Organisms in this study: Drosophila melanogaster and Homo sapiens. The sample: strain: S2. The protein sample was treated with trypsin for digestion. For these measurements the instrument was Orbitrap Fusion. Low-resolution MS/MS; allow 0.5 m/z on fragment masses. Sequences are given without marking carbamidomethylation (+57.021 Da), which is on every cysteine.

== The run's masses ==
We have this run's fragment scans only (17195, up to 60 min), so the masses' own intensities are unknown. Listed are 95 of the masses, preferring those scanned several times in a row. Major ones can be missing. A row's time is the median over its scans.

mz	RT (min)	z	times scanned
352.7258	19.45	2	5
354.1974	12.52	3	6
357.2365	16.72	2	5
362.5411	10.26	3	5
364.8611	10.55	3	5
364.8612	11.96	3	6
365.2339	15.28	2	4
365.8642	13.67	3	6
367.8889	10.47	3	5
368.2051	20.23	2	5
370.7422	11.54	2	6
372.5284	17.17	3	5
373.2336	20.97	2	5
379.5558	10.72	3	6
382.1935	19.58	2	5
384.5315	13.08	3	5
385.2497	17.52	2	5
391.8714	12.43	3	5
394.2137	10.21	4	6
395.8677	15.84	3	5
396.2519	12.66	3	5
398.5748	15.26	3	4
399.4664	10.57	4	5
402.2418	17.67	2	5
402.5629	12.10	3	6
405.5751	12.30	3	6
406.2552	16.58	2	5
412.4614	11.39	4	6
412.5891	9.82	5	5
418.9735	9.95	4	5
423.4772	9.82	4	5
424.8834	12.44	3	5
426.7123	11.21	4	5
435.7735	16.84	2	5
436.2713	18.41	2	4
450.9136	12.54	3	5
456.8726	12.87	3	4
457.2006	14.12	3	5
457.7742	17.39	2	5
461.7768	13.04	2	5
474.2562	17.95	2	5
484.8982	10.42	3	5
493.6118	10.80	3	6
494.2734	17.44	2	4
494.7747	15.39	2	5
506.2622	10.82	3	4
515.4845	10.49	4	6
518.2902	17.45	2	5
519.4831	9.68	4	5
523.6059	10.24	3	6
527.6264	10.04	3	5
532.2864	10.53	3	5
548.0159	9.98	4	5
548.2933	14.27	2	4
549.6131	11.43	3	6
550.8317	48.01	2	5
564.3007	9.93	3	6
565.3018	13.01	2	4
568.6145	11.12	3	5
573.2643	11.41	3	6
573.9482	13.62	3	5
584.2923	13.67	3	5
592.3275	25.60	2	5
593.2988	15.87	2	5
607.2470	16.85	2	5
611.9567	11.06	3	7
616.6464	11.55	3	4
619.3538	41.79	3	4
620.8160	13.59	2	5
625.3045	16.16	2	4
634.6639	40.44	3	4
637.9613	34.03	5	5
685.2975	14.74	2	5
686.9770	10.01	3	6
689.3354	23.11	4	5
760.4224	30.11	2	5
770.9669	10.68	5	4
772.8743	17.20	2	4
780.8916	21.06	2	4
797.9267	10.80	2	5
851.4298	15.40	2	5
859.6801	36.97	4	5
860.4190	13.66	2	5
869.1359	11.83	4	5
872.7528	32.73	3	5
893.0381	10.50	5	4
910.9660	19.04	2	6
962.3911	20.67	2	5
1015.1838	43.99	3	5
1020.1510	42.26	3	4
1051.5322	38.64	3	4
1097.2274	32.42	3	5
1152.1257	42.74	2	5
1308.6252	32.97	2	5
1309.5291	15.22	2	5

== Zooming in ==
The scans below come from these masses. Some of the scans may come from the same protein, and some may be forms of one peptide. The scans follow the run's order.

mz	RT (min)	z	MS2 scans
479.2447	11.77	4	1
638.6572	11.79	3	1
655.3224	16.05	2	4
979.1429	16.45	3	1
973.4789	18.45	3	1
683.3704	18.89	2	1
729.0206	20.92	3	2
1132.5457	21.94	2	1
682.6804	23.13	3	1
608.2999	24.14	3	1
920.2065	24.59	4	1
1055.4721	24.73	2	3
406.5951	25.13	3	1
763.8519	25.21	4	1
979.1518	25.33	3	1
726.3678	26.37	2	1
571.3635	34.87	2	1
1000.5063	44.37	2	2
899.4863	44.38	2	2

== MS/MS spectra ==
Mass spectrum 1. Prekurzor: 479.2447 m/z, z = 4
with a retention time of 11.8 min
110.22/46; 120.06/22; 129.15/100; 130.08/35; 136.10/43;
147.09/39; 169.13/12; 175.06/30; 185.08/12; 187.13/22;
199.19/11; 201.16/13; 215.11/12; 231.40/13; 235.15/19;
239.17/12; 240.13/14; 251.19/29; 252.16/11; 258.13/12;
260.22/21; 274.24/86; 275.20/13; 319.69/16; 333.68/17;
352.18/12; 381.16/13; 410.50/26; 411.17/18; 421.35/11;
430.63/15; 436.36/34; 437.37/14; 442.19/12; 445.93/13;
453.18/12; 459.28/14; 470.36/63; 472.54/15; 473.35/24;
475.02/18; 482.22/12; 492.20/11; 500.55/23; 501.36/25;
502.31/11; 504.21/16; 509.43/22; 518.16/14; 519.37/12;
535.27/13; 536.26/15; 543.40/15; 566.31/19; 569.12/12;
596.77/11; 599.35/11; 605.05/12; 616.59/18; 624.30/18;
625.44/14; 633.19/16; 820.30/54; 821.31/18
Peptide matches:
- LHTTTQTLEQKEDDVR, 0.99
Source protein: GM15303p (Polr1G, Q9V493)
Matched peaks:
| m/z | ion |
|---|---|
| 110.22 | imm(H) |
| 175.06 | y1 |
| 251.19 | b2 |
| 274.24 | y2 |
| 352.18 | b3 |
| 453.18 | b4 |
| 475.02 | precursor-H2O⁴⁺ |
| 504.21 | y4 |
| 566.31 | y9²⁺ |
| 633.19 | y5 |

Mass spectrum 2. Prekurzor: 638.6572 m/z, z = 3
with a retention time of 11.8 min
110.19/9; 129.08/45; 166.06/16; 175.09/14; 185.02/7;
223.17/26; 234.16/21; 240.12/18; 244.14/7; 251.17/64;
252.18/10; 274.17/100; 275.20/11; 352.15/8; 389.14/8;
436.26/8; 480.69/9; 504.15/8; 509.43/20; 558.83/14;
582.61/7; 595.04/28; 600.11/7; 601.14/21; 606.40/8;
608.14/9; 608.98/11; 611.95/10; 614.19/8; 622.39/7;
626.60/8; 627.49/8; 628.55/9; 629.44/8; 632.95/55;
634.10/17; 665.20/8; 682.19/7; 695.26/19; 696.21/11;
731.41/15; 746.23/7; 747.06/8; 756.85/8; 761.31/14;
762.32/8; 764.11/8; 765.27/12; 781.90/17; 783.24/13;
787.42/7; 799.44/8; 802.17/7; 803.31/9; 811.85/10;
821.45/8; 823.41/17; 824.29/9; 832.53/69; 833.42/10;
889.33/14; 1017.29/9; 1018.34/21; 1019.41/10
The same neutral mass as scan 1, in a different charge state and at about the same time. The peaks in common include that scan's b2, b3, y1, y2 and y4.
Peptide matches:
- LHTTTQTLEQKEDDVR, 0.99
Source protein: GM15303p (Polr1G, Q9V493)
Matched peaks:
| m/z | ion |
|---|---|
| 110.19 | imm(H) |
| 175.09 | y1 |
| 223.17 | a2 |
| 251.17 | b2 |
| 274.17 | y2 |
| 352.15 | b3 |
| 389.14 | y3 |
| 504.15 | y4 |
| 509.43 | b13³⁺ or y8²⁺ |
| 601.14 | y15³⁺ |
| 665.20 | b6-NH3 |
| 682.19 | b6 |
| 731.41 | y12²⁺ |
| 761.31 | y6 |
| 762.32 | y6 iso1 |
| 765.27 | b7-H2O |
| 781.90 | y13²⁺ |
| 783.24 | b7 |
| 811.85 | b14-H2O²⁺ |
| 832.53 | y14²⁺ |
| 889.33 | y7 |
| 1018.34 | y8 |
| 1019.41 | y8 iso1 |

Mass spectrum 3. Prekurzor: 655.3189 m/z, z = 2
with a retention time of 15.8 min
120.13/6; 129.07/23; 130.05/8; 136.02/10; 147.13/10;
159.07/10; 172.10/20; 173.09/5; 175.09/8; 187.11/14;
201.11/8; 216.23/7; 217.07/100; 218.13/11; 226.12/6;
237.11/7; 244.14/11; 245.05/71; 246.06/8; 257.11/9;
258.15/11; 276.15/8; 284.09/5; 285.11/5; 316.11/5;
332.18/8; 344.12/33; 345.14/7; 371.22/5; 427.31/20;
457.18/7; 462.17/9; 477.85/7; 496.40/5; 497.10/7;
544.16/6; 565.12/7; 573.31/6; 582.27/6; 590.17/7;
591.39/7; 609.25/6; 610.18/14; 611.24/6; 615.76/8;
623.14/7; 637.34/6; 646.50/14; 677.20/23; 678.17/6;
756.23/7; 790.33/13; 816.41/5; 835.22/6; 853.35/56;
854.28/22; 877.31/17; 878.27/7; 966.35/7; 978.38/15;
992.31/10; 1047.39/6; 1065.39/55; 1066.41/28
Peptide matches:
- MISTSLSQADEK, 0.99
Source protein: GM15303p (Polr1G, Q9V493)
Matched peaks:
| m/z | ion |
|---|---|
| 129.07 | y1-H2O |
| 147.13 | y1 |
| 217.07 | a2 |
| 245.05 | b2 |
| 258.15 | y2-H2O |
| 276.15 | y2 |
| 332.18 | b3 |
| 462.17 | y4 |
| 590.17 | y5 |
| 646.50 | precursor-H2O²⁺ |
| 677.20 | y6 |
| 678.17 | y6 iso1 |
| 790.33 | y7 |
| 877.31 | y8 |
| 878.27 | y8 iso1 |
| 978.38 | y9 |
| 1047.39 | y10-H2O |
| 1065.39 | y10 |
| 1066.41 | y10 iso1 |

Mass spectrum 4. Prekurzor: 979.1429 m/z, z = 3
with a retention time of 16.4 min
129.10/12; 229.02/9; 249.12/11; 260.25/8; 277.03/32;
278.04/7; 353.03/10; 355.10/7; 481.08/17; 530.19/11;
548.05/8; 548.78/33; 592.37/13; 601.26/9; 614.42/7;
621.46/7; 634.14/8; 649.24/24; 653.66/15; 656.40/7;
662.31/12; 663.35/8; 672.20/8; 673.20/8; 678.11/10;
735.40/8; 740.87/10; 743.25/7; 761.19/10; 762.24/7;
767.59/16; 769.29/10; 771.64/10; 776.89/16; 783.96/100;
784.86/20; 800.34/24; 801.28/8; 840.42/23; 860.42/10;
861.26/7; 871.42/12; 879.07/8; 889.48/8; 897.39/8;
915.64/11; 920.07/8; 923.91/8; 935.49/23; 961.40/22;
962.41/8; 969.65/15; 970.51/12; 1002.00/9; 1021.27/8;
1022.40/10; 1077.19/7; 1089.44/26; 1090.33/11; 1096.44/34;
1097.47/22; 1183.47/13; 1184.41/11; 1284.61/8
Peptide matches:
- SQHQPAPGAM[Oxidation]PSTSSAVTSPQAGAAAGLQGR picked at isotope +1, 0.90
- SQHQPAP[Oxidation]GAMPSTSSAVTSPQAGAAAGLQGR picked at isotope +1, 0.05
Source protein: Nuclear RNA export factor 1 (sbr, Q9U1H9)
Matched peaks (top candidate):
| m/z | ion |
|---|---|
| 353.03 | b3 |
| 481.08 | b4 |
| 530.19 | y5 |
| 548.78 | y12²⁺ |
| 592.37 | y13²⁺ |
| 601.26 | y6 |
| 649.24 | b6 |
| 653.66 | b13²⁺ |
| 672.20 | y7 |
| 740.87 | b15²⁺ |
| 743.25 | y8 |
| 771.64 | y17²⁺ |
| 800.34 | y9 |
| 801.28 | y9 iso1 |
| 871.42 | y10 |
| 920.07 | b19²⁺ |
| 1021.27 | b10 |
| 1096.44 | y12 |
| 1097.47 | y12 iso1 |
| 1183.47 | y13 |
| 1184.41 | y13 iso1 |
| 1284.61 | y14 |

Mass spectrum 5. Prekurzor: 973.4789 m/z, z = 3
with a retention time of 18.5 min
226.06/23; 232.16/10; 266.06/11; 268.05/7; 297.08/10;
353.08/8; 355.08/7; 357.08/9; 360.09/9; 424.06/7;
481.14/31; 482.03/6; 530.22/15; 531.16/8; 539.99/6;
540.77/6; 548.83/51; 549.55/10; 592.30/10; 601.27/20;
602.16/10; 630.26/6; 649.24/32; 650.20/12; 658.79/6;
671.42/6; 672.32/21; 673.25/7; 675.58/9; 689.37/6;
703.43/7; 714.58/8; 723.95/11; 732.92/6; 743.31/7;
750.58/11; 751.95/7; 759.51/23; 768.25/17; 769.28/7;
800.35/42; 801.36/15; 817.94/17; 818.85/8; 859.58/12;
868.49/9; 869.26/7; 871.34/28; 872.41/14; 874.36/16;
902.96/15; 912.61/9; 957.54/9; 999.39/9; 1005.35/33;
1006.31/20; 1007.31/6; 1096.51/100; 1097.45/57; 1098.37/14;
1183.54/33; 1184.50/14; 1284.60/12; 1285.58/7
Peptide matches:
- SQHQPAPGAMPSTSSAVTSPQAGAAAGLQGR, 0.99
Source protein: Nuclear RNA export factor 1 (sbr, Q9U1H9)
Matched peaks:
| m/z | ion |
|---|---|
| 232.16 | y2 |
| 353.08 | b3 |
| 360.09 | y3 |
| 481.14 | b4 |
| 482.03 | b4 iso1 |
| 530.22 | y5 |
| 548.83 | y12²⁺ |
| 592.30 | y13²⁺ |
| 601.27 | y6 |
| 602.16 | y6 iso1 |
| 649.24 | b6 |
| 650.20 | b6 iso1 |
| 672.32 | y7 |
| 673.25 | y7 iso1 |
| 689.37 | b14²⁺ |
| 723.95 | b15-H2O²⁺ |
| 732.92 | b15²⁺ |
| 743.31 | y8 |
| 759.51 | b16-H2O²⁺ |
| 768.25 | b16²⁺ |
| 800.35 | y9 |
| 801.36 | y9 iso1 |
| 817.94 | b17²⁺ |
| 859.58 | b18-H2O²⁺ |
| 868.49 | b18²⁺ |
| 871.34 | y10 |
| 872.41 | y10 iso1 |
| 874.36 | b9 |
| 902.96 | b19-H2O²⁺ |
| 957.54 | y21²⁺ |
| 999.39 | y11 |
| 1005.35 | b10 |
| 1006.31 | b10 iso1 |
| 1096.51 | y12 |
| 1097.45 | y12 iso1 |
| 1183.54 | y13 |
| 1184.50 | y13 iso1 |
| 1284.60 | y14 |
| 1285.58 | y14 iso1 |

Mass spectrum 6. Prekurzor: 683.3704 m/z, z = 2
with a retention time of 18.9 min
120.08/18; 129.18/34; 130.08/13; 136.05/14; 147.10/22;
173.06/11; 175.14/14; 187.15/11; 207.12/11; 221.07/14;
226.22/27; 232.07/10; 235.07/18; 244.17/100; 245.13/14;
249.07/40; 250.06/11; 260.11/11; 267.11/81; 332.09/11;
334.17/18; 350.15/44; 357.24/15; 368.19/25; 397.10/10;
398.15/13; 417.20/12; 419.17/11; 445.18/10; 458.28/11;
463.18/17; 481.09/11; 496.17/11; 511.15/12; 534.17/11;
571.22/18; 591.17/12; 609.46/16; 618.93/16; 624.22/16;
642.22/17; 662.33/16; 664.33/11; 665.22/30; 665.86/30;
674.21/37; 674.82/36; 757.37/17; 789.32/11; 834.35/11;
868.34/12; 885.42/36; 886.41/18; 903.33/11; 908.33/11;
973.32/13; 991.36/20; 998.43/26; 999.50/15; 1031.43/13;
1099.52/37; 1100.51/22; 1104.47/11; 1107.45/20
Peptide matches:
- EHTIQADLTLPK, 0.99
Source protein: GM15303p (Polr1G, Q9V493)
Matched peaks:
| m/z | ion |
|---|---|
| 129.18 | y1-H2O |
| 147.10 | y1 |
| 244.17 | y2 |
| 249.07 | b2-H2O |
| 267.11 | b2 |
| 350.15 | b3-H2O |
| 357.24 | y3 |
| 368.19 | b3 |
| 458.28 | y4 |
| 463.18 | b4-H2O |
| 481.09 | b4 |
| 571.22 | y5 |
| 591.17 | b5-H2O |
| 618.93 | y11²⁺ |
| 662.33 | b6-H2O |
| 674.21 | precursor-H2O²⁺ |
| 757.37 | y7 |
| 885.42 | y8 |
| 886.41 | y8 iso1 |
| 908.33 | b8 |
| 991.36 | b9-H2O |
| 998.43 | y9 |
| 999.50 | y9 iso1 |
| 1099.52 | y10 |
| 1100.51 | y10 iso1 |
| 1104.47 | b10-H2O |

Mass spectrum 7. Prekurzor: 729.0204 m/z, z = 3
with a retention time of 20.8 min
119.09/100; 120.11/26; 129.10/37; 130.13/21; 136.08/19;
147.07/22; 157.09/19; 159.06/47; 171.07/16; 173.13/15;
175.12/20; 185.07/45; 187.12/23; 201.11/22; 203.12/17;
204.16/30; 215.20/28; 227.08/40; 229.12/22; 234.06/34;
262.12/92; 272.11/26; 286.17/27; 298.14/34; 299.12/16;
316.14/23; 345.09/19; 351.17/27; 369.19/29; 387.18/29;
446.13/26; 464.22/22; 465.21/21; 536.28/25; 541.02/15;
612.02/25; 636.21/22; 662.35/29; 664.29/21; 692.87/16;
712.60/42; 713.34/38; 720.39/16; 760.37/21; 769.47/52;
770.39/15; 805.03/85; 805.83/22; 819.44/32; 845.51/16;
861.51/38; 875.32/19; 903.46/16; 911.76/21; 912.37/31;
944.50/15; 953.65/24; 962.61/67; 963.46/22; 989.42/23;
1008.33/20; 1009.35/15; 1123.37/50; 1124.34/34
Peptide matches:
- TCTTLALTTVDN[Deamidated]NDKANFGK, 0.55
- TCTTLALTTVDNN[Deamidated]DKANFGK, 0.45
Source protein: Large ribosomal subunit protein eL8 (RpL7A, P46223)
Matched peaks (top candidate):
| m/z | ion |
|---|---|
| 129.10 | y1-H2O |
| 147.07 | y1 |
| 187.12 | y2-NH3 |
| 204.16 | y2 |
| 234.06 | a2 |
| 262.12 | b2 |
| 345.09 | b3-H2O |
| 351.17 | y3 |
| 446.13 | b4-H2O |
| 464.22 | b4 |
| 536.28 | y5 |
| 612.02 | y11²⁺ |
| 662.35 | y12²⁺ |
| 664.29 | y6 |
| 712.60 | y13²⁺ |
| 769.47 | y14²⁺ |
| 805.03 | y15²⁺ |
| 861.51 | y16²⁺ |
| 912.37 | y17²⁺ |
| 953.65 | y18-H2O²⁺ |
| 962.61 | y18²⁺ |
| 1008.33 | y9 |
| 1009.35 | y9 iso1 |
| 1123.37 | y10 |
| 1124.34 | y10 iso1 |

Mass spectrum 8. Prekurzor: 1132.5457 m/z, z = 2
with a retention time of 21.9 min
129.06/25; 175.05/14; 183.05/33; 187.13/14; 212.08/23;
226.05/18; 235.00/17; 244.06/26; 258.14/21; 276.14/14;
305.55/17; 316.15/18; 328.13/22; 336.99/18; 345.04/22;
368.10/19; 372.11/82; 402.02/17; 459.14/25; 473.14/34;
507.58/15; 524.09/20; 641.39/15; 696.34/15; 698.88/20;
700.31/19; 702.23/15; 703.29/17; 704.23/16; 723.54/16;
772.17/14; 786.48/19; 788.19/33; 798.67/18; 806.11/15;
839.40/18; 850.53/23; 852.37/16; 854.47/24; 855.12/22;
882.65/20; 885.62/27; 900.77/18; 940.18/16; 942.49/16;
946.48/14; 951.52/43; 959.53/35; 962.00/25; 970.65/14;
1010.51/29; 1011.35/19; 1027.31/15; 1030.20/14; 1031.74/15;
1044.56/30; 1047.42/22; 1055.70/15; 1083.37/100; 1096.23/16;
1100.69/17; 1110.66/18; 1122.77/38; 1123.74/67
Peptide matches:
- DQTPIFTHSNYGNPAFTPQK picked at isotope +1, 0.99
Source protein: Brahma-associated protein 111kD (Bap111, Q9BIW6)
Matched peaks:
| m/z | ion |
|---|---|
| 129.06 | y1-H2O |
| 226.05 | b2-H2O |
| 244.06 | b2 |
| 258.14 | y2-NH3 |
| 328.13 | b3-NH3 |
| 345.04 | b3 |
| 372.11 | y3 |
| 473.14 | y4 |
| 702.23 | b6 |
| 788.19 | y7 |
| 940.18 | b8 |
| 959.53 | y9 |
| 1010.51 | b9-NH3 or y18²⁺ |
| 1027.31 | b9 |
| 1122.77 | precursor-H2O²⁺ |

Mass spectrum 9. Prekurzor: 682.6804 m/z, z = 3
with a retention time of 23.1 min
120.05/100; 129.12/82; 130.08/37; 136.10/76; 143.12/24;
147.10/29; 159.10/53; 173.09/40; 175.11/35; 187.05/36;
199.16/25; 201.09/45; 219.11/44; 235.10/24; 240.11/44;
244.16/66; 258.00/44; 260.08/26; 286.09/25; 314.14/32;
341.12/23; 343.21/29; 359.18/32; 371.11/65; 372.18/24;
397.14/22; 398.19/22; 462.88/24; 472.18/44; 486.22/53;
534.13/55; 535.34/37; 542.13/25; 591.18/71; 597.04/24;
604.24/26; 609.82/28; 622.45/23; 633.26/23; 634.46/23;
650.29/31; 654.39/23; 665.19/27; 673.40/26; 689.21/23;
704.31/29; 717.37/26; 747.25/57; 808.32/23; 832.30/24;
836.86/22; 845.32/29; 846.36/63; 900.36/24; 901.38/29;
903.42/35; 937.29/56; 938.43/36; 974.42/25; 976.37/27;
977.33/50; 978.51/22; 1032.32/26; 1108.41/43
Peptide matches:
- VFEGHTHYVMQIVFNPK, 0.99
Source protein: Coatomer subunit beta' (beta'COP, O62621)
Matched peaks:
| m/z | ion |
|---|---|
| 120.05 | imm(F) |
| 129.12 | y1-H2O |
| 136.10 | imm(Y) |
| 147.10 | y1 |
| 219.11 | a2 |
| 244.16 | y2 |
| 341.12 | y3-NH3 |
| 486.22 | b8²⁺ |
| 604.24 | y5 |
| 665.19 | b11²⁺ |
| 717.37 | y6 |
| 808.32 | b7 |
| 845.32 | y7 or b14²⁺ |
| 900.36 | y15²⁺ |
| 974.42 | y16²⁺ |
| 976.37 | y8 |

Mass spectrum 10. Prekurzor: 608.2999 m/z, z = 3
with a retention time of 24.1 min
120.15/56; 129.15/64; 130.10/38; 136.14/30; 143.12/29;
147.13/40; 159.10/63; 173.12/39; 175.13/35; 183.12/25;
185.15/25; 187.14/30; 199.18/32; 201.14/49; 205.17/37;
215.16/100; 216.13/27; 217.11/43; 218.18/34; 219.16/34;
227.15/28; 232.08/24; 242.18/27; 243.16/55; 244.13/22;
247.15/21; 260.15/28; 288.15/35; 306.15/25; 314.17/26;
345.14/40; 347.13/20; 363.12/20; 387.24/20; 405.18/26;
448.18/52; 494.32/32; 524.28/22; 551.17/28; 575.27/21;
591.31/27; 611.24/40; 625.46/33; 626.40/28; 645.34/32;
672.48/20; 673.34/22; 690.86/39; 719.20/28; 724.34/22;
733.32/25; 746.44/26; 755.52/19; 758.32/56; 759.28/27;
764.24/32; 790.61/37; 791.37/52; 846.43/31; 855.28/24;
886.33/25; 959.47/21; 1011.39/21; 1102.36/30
Peptide matches:
- LEAELQQMEEKFEAK, 0.99
Source protein: Brahma-associated protein 111kD (Bap111, Q9BIW6)
Matched peaks:
| m/z | ion |
|---|---|
| 120.15 | imm(F) |
| 129.15 | y1-H2O |
| 147.13 | y1 |
| 215.16 | a2 |
| 243.16 | b2 |
| 314.17 | b3 |
| 347.13 | y3 |
| 494.32 | y4 |
| 690.86 | y11²⁺ |
| 733.32 | y6-H2O |
| 746.44 | y12-H2O²⁺ |
| 755.52 | y12²⁺ |
| 791.37 | y13²⁺ |
| 855.28 | y14²⁺ |
| 1011.39 | y8 |

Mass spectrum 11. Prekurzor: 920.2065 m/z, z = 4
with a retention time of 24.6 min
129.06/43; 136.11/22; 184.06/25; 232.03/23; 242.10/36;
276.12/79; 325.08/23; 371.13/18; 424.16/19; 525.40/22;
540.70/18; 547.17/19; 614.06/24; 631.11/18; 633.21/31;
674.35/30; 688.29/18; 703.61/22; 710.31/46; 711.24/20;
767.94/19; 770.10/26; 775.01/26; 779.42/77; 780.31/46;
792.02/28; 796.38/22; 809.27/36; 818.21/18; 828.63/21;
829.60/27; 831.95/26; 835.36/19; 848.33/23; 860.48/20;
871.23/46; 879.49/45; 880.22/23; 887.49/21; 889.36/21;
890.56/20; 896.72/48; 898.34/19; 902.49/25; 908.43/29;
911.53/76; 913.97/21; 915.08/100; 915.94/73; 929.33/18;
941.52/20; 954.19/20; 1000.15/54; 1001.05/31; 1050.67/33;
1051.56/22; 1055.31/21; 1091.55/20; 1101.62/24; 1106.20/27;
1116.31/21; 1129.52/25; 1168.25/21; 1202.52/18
Peptide matches:
- QMQSEVDKQMAGGSTTGLATVPLSLEEKQEIDTR, 0.90
Source protein: Polyadenylate-binding protein 2 (Pabp2, Q7KNF2)
Matched peaks:
| m/z | ion |
|---|---|
| 232.03 | a2 |
| 242.10 | b2-H2O |
| 276.12 | y2 |
| 371.13 | b3-NH3 |
| 631.11 | y10²⁺ |
| 633.21 | y5 |
| 674.35 | y11²⁺ |
| 779.42 | y13²⁺ |
| 818.21 | b7 |
| 879.49 | y15²⁺ |
| 889.36 | y7 |
| 911.53 | y26³⁺ |
| 915.08 | y16²⁺ |
| 929.33 | b8-NH3 |
| 1000.15 | y18²⁺ |
| 1050.67 | y19²⁺ |

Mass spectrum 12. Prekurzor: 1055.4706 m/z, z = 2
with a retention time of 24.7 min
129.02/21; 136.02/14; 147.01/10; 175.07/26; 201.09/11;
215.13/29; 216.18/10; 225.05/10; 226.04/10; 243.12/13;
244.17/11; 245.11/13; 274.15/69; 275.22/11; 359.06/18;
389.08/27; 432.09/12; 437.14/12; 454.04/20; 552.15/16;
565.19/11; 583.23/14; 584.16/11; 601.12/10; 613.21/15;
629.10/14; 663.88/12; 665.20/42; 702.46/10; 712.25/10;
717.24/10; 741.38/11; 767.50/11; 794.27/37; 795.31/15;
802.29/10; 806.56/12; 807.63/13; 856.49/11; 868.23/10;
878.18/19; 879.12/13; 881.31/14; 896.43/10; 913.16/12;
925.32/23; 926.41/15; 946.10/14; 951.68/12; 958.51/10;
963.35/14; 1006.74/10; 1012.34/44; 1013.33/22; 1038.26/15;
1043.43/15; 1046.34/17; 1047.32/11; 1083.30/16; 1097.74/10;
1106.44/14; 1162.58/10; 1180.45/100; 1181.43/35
Peptide matches:
- ELNDETNNPASMELYDVR, 0.99
Source protein: Nuclear RNA export factor 1 (sbr, Q9U1H9)
Matched peaks:
| m/z | ion |
|---|---|
| 136.02 | imm(Y) |
| 175.07 | y1 |
| 225.05 | b2-H2O |
| 243.12 | b2 |
| 274.15 | y2 |
| 389.08 | y3 |
| 454.04 | b4-H2O |
| 552.15 | y4 |
| 601.12 | b5 |
| 665.20 | y5 |
| 794.27 | y6 |
| 795.31 | y6 iso1 |
| 913.16 | b8-NH3 |
| 925.32 | y7 |
| 926.41 | y7 iso1 |
| 1012.34 | y8 |
| 1013.33 | y8 iso1 |
| 1046.34 | precursor-H2O²⁺ |
| 1083.30 | y9 |
| 1180.45 | y10 |
| 1181.43 | y10 iso1 |

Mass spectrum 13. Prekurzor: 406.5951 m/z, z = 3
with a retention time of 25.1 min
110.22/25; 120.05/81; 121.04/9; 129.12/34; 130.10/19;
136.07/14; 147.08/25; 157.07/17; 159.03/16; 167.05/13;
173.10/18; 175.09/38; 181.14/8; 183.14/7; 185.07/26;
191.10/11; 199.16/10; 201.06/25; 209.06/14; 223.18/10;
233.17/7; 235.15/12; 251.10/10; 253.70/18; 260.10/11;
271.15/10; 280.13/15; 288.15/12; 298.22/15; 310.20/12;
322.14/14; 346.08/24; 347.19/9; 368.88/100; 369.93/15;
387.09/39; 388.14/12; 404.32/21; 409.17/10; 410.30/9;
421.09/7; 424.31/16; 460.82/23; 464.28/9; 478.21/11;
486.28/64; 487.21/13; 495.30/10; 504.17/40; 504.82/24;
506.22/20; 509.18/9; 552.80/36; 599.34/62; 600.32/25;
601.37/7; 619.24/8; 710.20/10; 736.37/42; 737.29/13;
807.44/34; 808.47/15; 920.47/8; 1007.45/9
Peptide matches:
- IPSLAHLVVLR, 0.99
Source protein: Nuclear RNA export factor 1 (sbr, Q9U1H9)
Matched peaks:
| m/z | ion |
|---|---|
| 157.07 | y1-H2O |
| 175.09 | y1 |
| 183.14 | a2 |
| 271.15 | y2-NH3 |
| 280.13 | b3-H2O |
| 288.15 | y2 |
| 298.22 | b3 |
| 310.20 | b6²⁺ |
| 368.88 | y6²⁺ |
| 387.09 | y3 |
| 388.14 | y3 iso1 |
| 404.32 | y7²⁺ |
| 460.82 | y8²⁺ |
| 486.28 | y4 |
| 487.21 | y4 iso1 |
| 504.17 | y9²⁺ |
| 552.80 | y10²⁺ |
| 599.34 | y5 |
| 600.32 | y5 iso1 |
| 619.24 | b6 |
| 736.37 | y6 |
| 737.29 | y6 iso1 |
| 807.44 | y7 |
| 808.47 | y7 iso1 |
| 920.47 | y8 |
| 1007.45 | y9 |

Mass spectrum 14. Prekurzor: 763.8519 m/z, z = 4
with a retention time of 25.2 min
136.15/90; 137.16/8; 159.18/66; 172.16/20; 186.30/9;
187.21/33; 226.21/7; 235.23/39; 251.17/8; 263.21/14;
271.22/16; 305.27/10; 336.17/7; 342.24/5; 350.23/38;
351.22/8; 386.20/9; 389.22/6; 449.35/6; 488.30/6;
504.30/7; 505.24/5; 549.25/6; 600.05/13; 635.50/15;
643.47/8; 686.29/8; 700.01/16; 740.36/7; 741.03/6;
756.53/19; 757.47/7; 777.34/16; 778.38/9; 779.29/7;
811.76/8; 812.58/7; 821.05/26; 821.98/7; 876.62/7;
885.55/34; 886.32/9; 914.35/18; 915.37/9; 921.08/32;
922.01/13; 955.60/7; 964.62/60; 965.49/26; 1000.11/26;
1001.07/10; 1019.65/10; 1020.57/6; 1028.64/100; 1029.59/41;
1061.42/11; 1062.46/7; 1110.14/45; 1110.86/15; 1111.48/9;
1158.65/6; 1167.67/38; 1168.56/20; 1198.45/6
Peptide matches:
- SVYVGNVDYGASAEELEAHFHGCGTINR, 0.99
Source protein: Polyadenylate-binding protein 2 (Pabp2, Q7KNF2)
Matched peaks:
| m/z | ion |
|---|---|
| 136.15 | imm(Y) |
| 159.18 | a2 |
| 187.21 | b2 |
| 271.22 | y2-H2O |
| 350.23 | b3 |
| 351.22 | b3 iso1 |
| 389.22 | y7²⁺ |
| 449.35 | b4 |
| 488.30 | b5-H2O |
| 600.05 | y10²⁺ |
| 635.50 | y11²⁺ |
| 643.47 | y17³⁺ |
| 686.29 | y19³⁺ |
| 700.01 | y12²⁺ |
| 756.53 | y13²⁺ |
| 777.34 | y7 |
| 778.38 | y7 iso1 |
| 821.05 | y14²⁺ |
| 876.62 | y15-H2O²⁺ |
| 885.55 | y15²⁺ |
| 914.35 | y8 |
| 915.37 | y8 iso1 |
| 921.08 | y16²⁺ |
| 955.60 | y17-H2O²⁺ |
| 964.62 | y17²⁺ |
| 1000.11 | y18²⁺ |
| 1019.65 | y19-H2O²⁺ |
| 1028.64 | y19²⁺ |
| 1061.42 | y9 |
| 1062.46 | y9 iso1 |
| 1110.14 | y20²⁺ |
| 1167.67 | y21²⁺ |
| 1198.45 | y10 |

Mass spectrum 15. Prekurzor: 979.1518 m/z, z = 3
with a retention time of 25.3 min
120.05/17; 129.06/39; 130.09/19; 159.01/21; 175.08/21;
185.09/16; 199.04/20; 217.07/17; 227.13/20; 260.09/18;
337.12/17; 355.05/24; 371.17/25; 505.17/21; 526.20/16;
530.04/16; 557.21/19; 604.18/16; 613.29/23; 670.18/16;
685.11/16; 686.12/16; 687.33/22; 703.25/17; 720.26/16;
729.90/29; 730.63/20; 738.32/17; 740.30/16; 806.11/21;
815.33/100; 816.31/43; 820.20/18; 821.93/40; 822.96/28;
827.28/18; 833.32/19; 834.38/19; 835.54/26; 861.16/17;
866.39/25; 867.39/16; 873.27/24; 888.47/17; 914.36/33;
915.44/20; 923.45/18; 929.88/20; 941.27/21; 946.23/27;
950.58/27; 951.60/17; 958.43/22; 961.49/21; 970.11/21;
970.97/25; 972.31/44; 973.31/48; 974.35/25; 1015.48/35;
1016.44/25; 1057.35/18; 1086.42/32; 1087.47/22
Peptide matches:
- QMQSEVDKQMAGGSTTGLATVPLSLEEK, 0.90
Source protein: Polyadenylate-binding protein 2 (Pabp2, Q7KNF2)
Matched peaks:
| m/z | ion |
|---|---|
| 129.06 | y1-H2O |
| 260.09 | b2 or y4²⁺ |
| 604.18 | b5 |
| 686.12 | b6-NH3 |
| 703.25 | b6 |
| 729.90 | y14²⁺ |
| 815.33 | y7 |
| 816.31 | y7 iso1 |
| 914.36 | y8 |
| 915.44 | y8 iso1 |
| 946.23 | b8 |
| 973.31 | precursor-H2O³⁺ |
| 1015.48 | y9 |
| 1016.44 | y9 iso1 |
| 1057.35 | b9-NH3 |
| 1086.42 | y10 |
| 1087.47 | y10 iso1 |

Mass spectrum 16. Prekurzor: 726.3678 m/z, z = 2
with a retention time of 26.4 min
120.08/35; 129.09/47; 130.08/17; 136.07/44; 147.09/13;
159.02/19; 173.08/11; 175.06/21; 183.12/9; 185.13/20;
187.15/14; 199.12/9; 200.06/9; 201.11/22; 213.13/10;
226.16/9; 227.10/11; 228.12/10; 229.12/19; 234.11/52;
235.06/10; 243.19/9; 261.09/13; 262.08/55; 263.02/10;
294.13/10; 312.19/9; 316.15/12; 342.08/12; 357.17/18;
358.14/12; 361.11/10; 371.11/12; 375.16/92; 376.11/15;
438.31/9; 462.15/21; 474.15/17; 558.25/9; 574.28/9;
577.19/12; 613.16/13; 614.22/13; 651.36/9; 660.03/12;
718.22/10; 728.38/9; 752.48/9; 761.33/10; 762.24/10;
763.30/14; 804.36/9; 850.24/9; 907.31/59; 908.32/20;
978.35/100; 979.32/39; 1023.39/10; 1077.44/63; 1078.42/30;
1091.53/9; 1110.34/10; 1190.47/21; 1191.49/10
Peptide matches:
- NFLVAGSWDSTVR, 0.99
Source protein: Protein Rae1 (Rae1, Q9W2E7)
Matched peaks:
| m/z | ion |
|---|---|
| 120.08 | imm(F) |
| 159.02 | imm(W) |
| 175.06 | y1 |
| 234.11 | a2 |
| 262.08 | b2 |
| 357.17 | y3-H2O or b3-H2O |
| 375.16 | y3 or b3 |
| 462.15 | y4 |
| 474.15 | b4 |
| 574.28 | a6 |
| 577.19 | y5 |
| 763.30 | y6 |
| 850.24 | y7 |
| 907.31 | y8 |
| 908.32 | y8 iso1 |
| 978.35 | y9 |
| 979.32 | y9 iso1 |
| 1077.44 | y10 |
| 1078.42 | y10 iso1 |
| 1190.47 | y11 |
| 1191.49 | y11 iso1 |

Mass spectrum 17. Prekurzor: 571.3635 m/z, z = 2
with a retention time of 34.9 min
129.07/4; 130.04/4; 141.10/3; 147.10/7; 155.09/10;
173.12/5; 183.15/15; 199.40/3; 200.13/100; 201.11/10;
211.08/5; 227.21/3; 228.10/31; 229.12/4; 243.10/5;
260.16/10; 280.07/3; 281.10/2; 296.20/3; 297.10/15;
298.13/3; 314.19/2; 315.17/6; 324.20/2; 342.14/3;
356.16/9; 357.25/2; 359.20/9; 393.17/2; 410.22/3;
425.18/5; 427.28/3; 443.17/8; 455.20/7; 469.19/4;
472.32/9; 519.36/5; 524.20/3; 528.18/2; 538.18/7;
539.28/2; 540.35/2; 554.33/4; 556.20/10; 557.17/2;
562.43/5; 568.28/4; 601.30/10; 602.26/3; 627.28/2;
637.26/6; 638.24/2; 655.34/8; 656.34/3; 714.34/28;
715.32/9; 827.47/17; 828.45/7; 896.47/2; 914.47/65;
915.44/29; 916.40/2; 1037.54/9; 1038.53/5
Peptide matches:
- NLSILELVLK, 0.99
Source protein: Nuclear RNA export factor 1 (sbr, Q9U1H9)
Matched peaks:
| m/z | ion |
|---|---|
| 129.07 | y1-H2O |
| 147.10 | y1 |
| 200.13 | a2 |
| 211.08 | b2-NH3 |
| 228.10 | b2 |
| 243.10 | y2-NH3 |
| 260.16 | y2 |
| 297.10 | b3-H2O |
| 315.17 | b3 |
| 342.14 | y3-NH3 |
| 359.20 | y3 |
| 410.22 | b4-H2O |
| 455.20 | y4-NH3 |
| 472.32 | y4 |
| 524.20 | b5-NH3 |
| 562.43 | precursor-H2O²⁺ |
| 601.30 | y5 |
| 602.26 | y5 iso1 |
| 714.34 | y6 |
| 715.32 | y6 iso1 |
| 827.47 | y7 |
| 828.45 | y7 iso1 |
| 896.47 | y8-H2O |
| 914.47 | y8 |
| 915.44 | y8 iso1 |

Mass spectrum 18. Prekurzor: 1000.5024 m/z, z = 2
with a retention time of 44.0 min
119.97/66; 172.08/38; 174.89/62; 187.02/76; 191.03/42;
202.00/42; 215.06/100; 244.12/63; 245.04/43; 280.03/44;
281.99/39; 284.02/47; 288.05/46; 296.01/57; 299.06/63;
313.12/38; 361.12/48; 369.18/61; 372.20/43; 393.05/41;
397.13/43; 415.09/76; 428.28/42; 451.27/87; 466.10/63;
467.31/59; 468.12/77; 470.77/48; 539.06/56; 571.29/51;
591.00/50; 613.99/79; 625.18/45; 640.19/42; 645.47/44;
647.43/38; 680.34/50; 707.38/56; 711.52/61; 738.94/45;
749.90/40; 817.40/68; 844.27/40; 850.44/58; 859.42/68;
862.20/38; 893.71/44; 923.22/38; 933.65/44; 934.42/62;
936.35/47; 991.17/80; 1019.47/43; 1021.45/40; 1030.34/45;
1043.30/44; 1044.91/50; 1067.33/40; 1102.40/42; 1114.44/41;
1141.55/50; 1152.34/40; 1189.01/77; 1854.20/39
Peptide matches: not identified

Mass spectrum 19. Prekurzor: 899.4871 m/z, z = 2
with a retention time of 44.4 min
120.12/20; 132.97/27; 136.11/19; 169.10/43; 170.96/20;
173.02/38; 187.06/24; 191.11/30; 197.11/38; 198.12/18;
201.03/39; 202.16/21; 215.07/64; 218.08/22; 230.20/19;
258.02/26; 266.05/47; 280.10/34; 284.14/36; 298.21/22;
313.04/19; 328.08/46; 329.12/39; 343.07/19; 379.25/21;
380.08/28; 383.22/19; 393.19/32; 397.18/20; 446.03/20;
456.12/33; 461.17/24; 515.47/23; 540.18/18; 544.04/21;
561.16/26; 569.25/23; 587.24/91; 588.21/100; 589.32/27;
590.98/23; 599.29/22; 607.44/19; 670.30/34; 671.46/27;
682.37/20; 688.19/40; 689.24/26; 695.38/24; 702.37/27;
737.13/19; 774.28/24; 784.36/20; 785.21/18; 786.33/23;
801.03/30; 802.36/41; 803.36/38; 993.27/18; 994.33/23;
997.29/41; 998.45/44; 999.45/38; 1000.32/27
Peptide matches: unidentified

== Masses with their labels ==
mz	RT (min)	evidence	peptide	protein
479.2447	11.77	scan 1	LHTTTQTLEQKEDDVR	Polr1G
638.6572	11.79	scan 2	LHTTTQTLEQKEDDVR	Polr1G
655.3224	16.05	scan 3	MISTSLSQADEK	Polr1G
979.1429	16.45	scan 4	SQHQPAPGAM[Oxidation]PSTSSAVTSPQAGAAAGLQGR picked at isotope +1 (site uncertain)	sbr
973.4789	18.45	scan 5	SQHQPAPGAMPSTSSAVTSPQAGAAAGLQGR	sbr
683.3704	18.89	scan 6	EHTIQADLTLPK	Polr1G
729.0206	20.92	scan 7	TCTTLALTTVDN[Deamidated]NDKANFGK (site uncertain)	RpL7A
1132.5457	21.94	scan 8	DQTPIFTHSNYGNPAFTPQK picked at isotope +1	Bap111
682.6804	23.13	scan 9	VFEGHTHYVMQIVFNPK	beta'COP
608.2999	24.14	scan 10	LEAELQQMEEKFEAK	Bap111
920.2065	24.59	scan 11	QMQSEVDKQMAGGSTTGLATVPLSLEEKQEIDTR	Pabp2
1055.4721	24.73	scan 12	ELNDETNNPASMELYDVR	sbr
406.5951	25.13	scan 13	IPSLAHLVVLR	sbr
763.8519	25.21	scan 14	SVYVGNVDYGASAEELEAHFHGCGTINR	Pabp2
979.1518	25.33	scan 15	QMQSEVDKQMAGGSTTGLATVPLSLEEK	Pabp2
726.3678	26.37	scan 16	NFLVAGSWDSTVR	Rae1
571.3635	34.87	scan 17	NLSILELVLK	sbr
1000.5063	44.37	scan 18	unlabelled	-
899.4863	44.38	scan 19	unlabelled	-

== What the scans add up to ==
- Scans 1, 2, 3 and 6: 3 peptides of GM15303p (Polr1G, Q9V493). These scans cover residues 134-145, 168-179 and 200-215 of its 279 residues.
- Scans 4, 5, 12, 13 and 17: 4 peptides of Nuclear RNA export factor 1 (sbr, Q9U1H9). These scans cover residues 292-312, 488-505 and 543-573 of its 672 residues.
- Scans 8 and 10: 2 peptides of Brahma-associated protein 111kD (Bap111, Q9BIW6). These scans cover residues 48-67 and 266-280 of its 749 residues.
- Scans 11, 14 and 15: 3 peptides of Polyadenylate-binding protein 2 (Pabp2, Q7KNF2). These scans cover residues 63-124 of its 224 residues.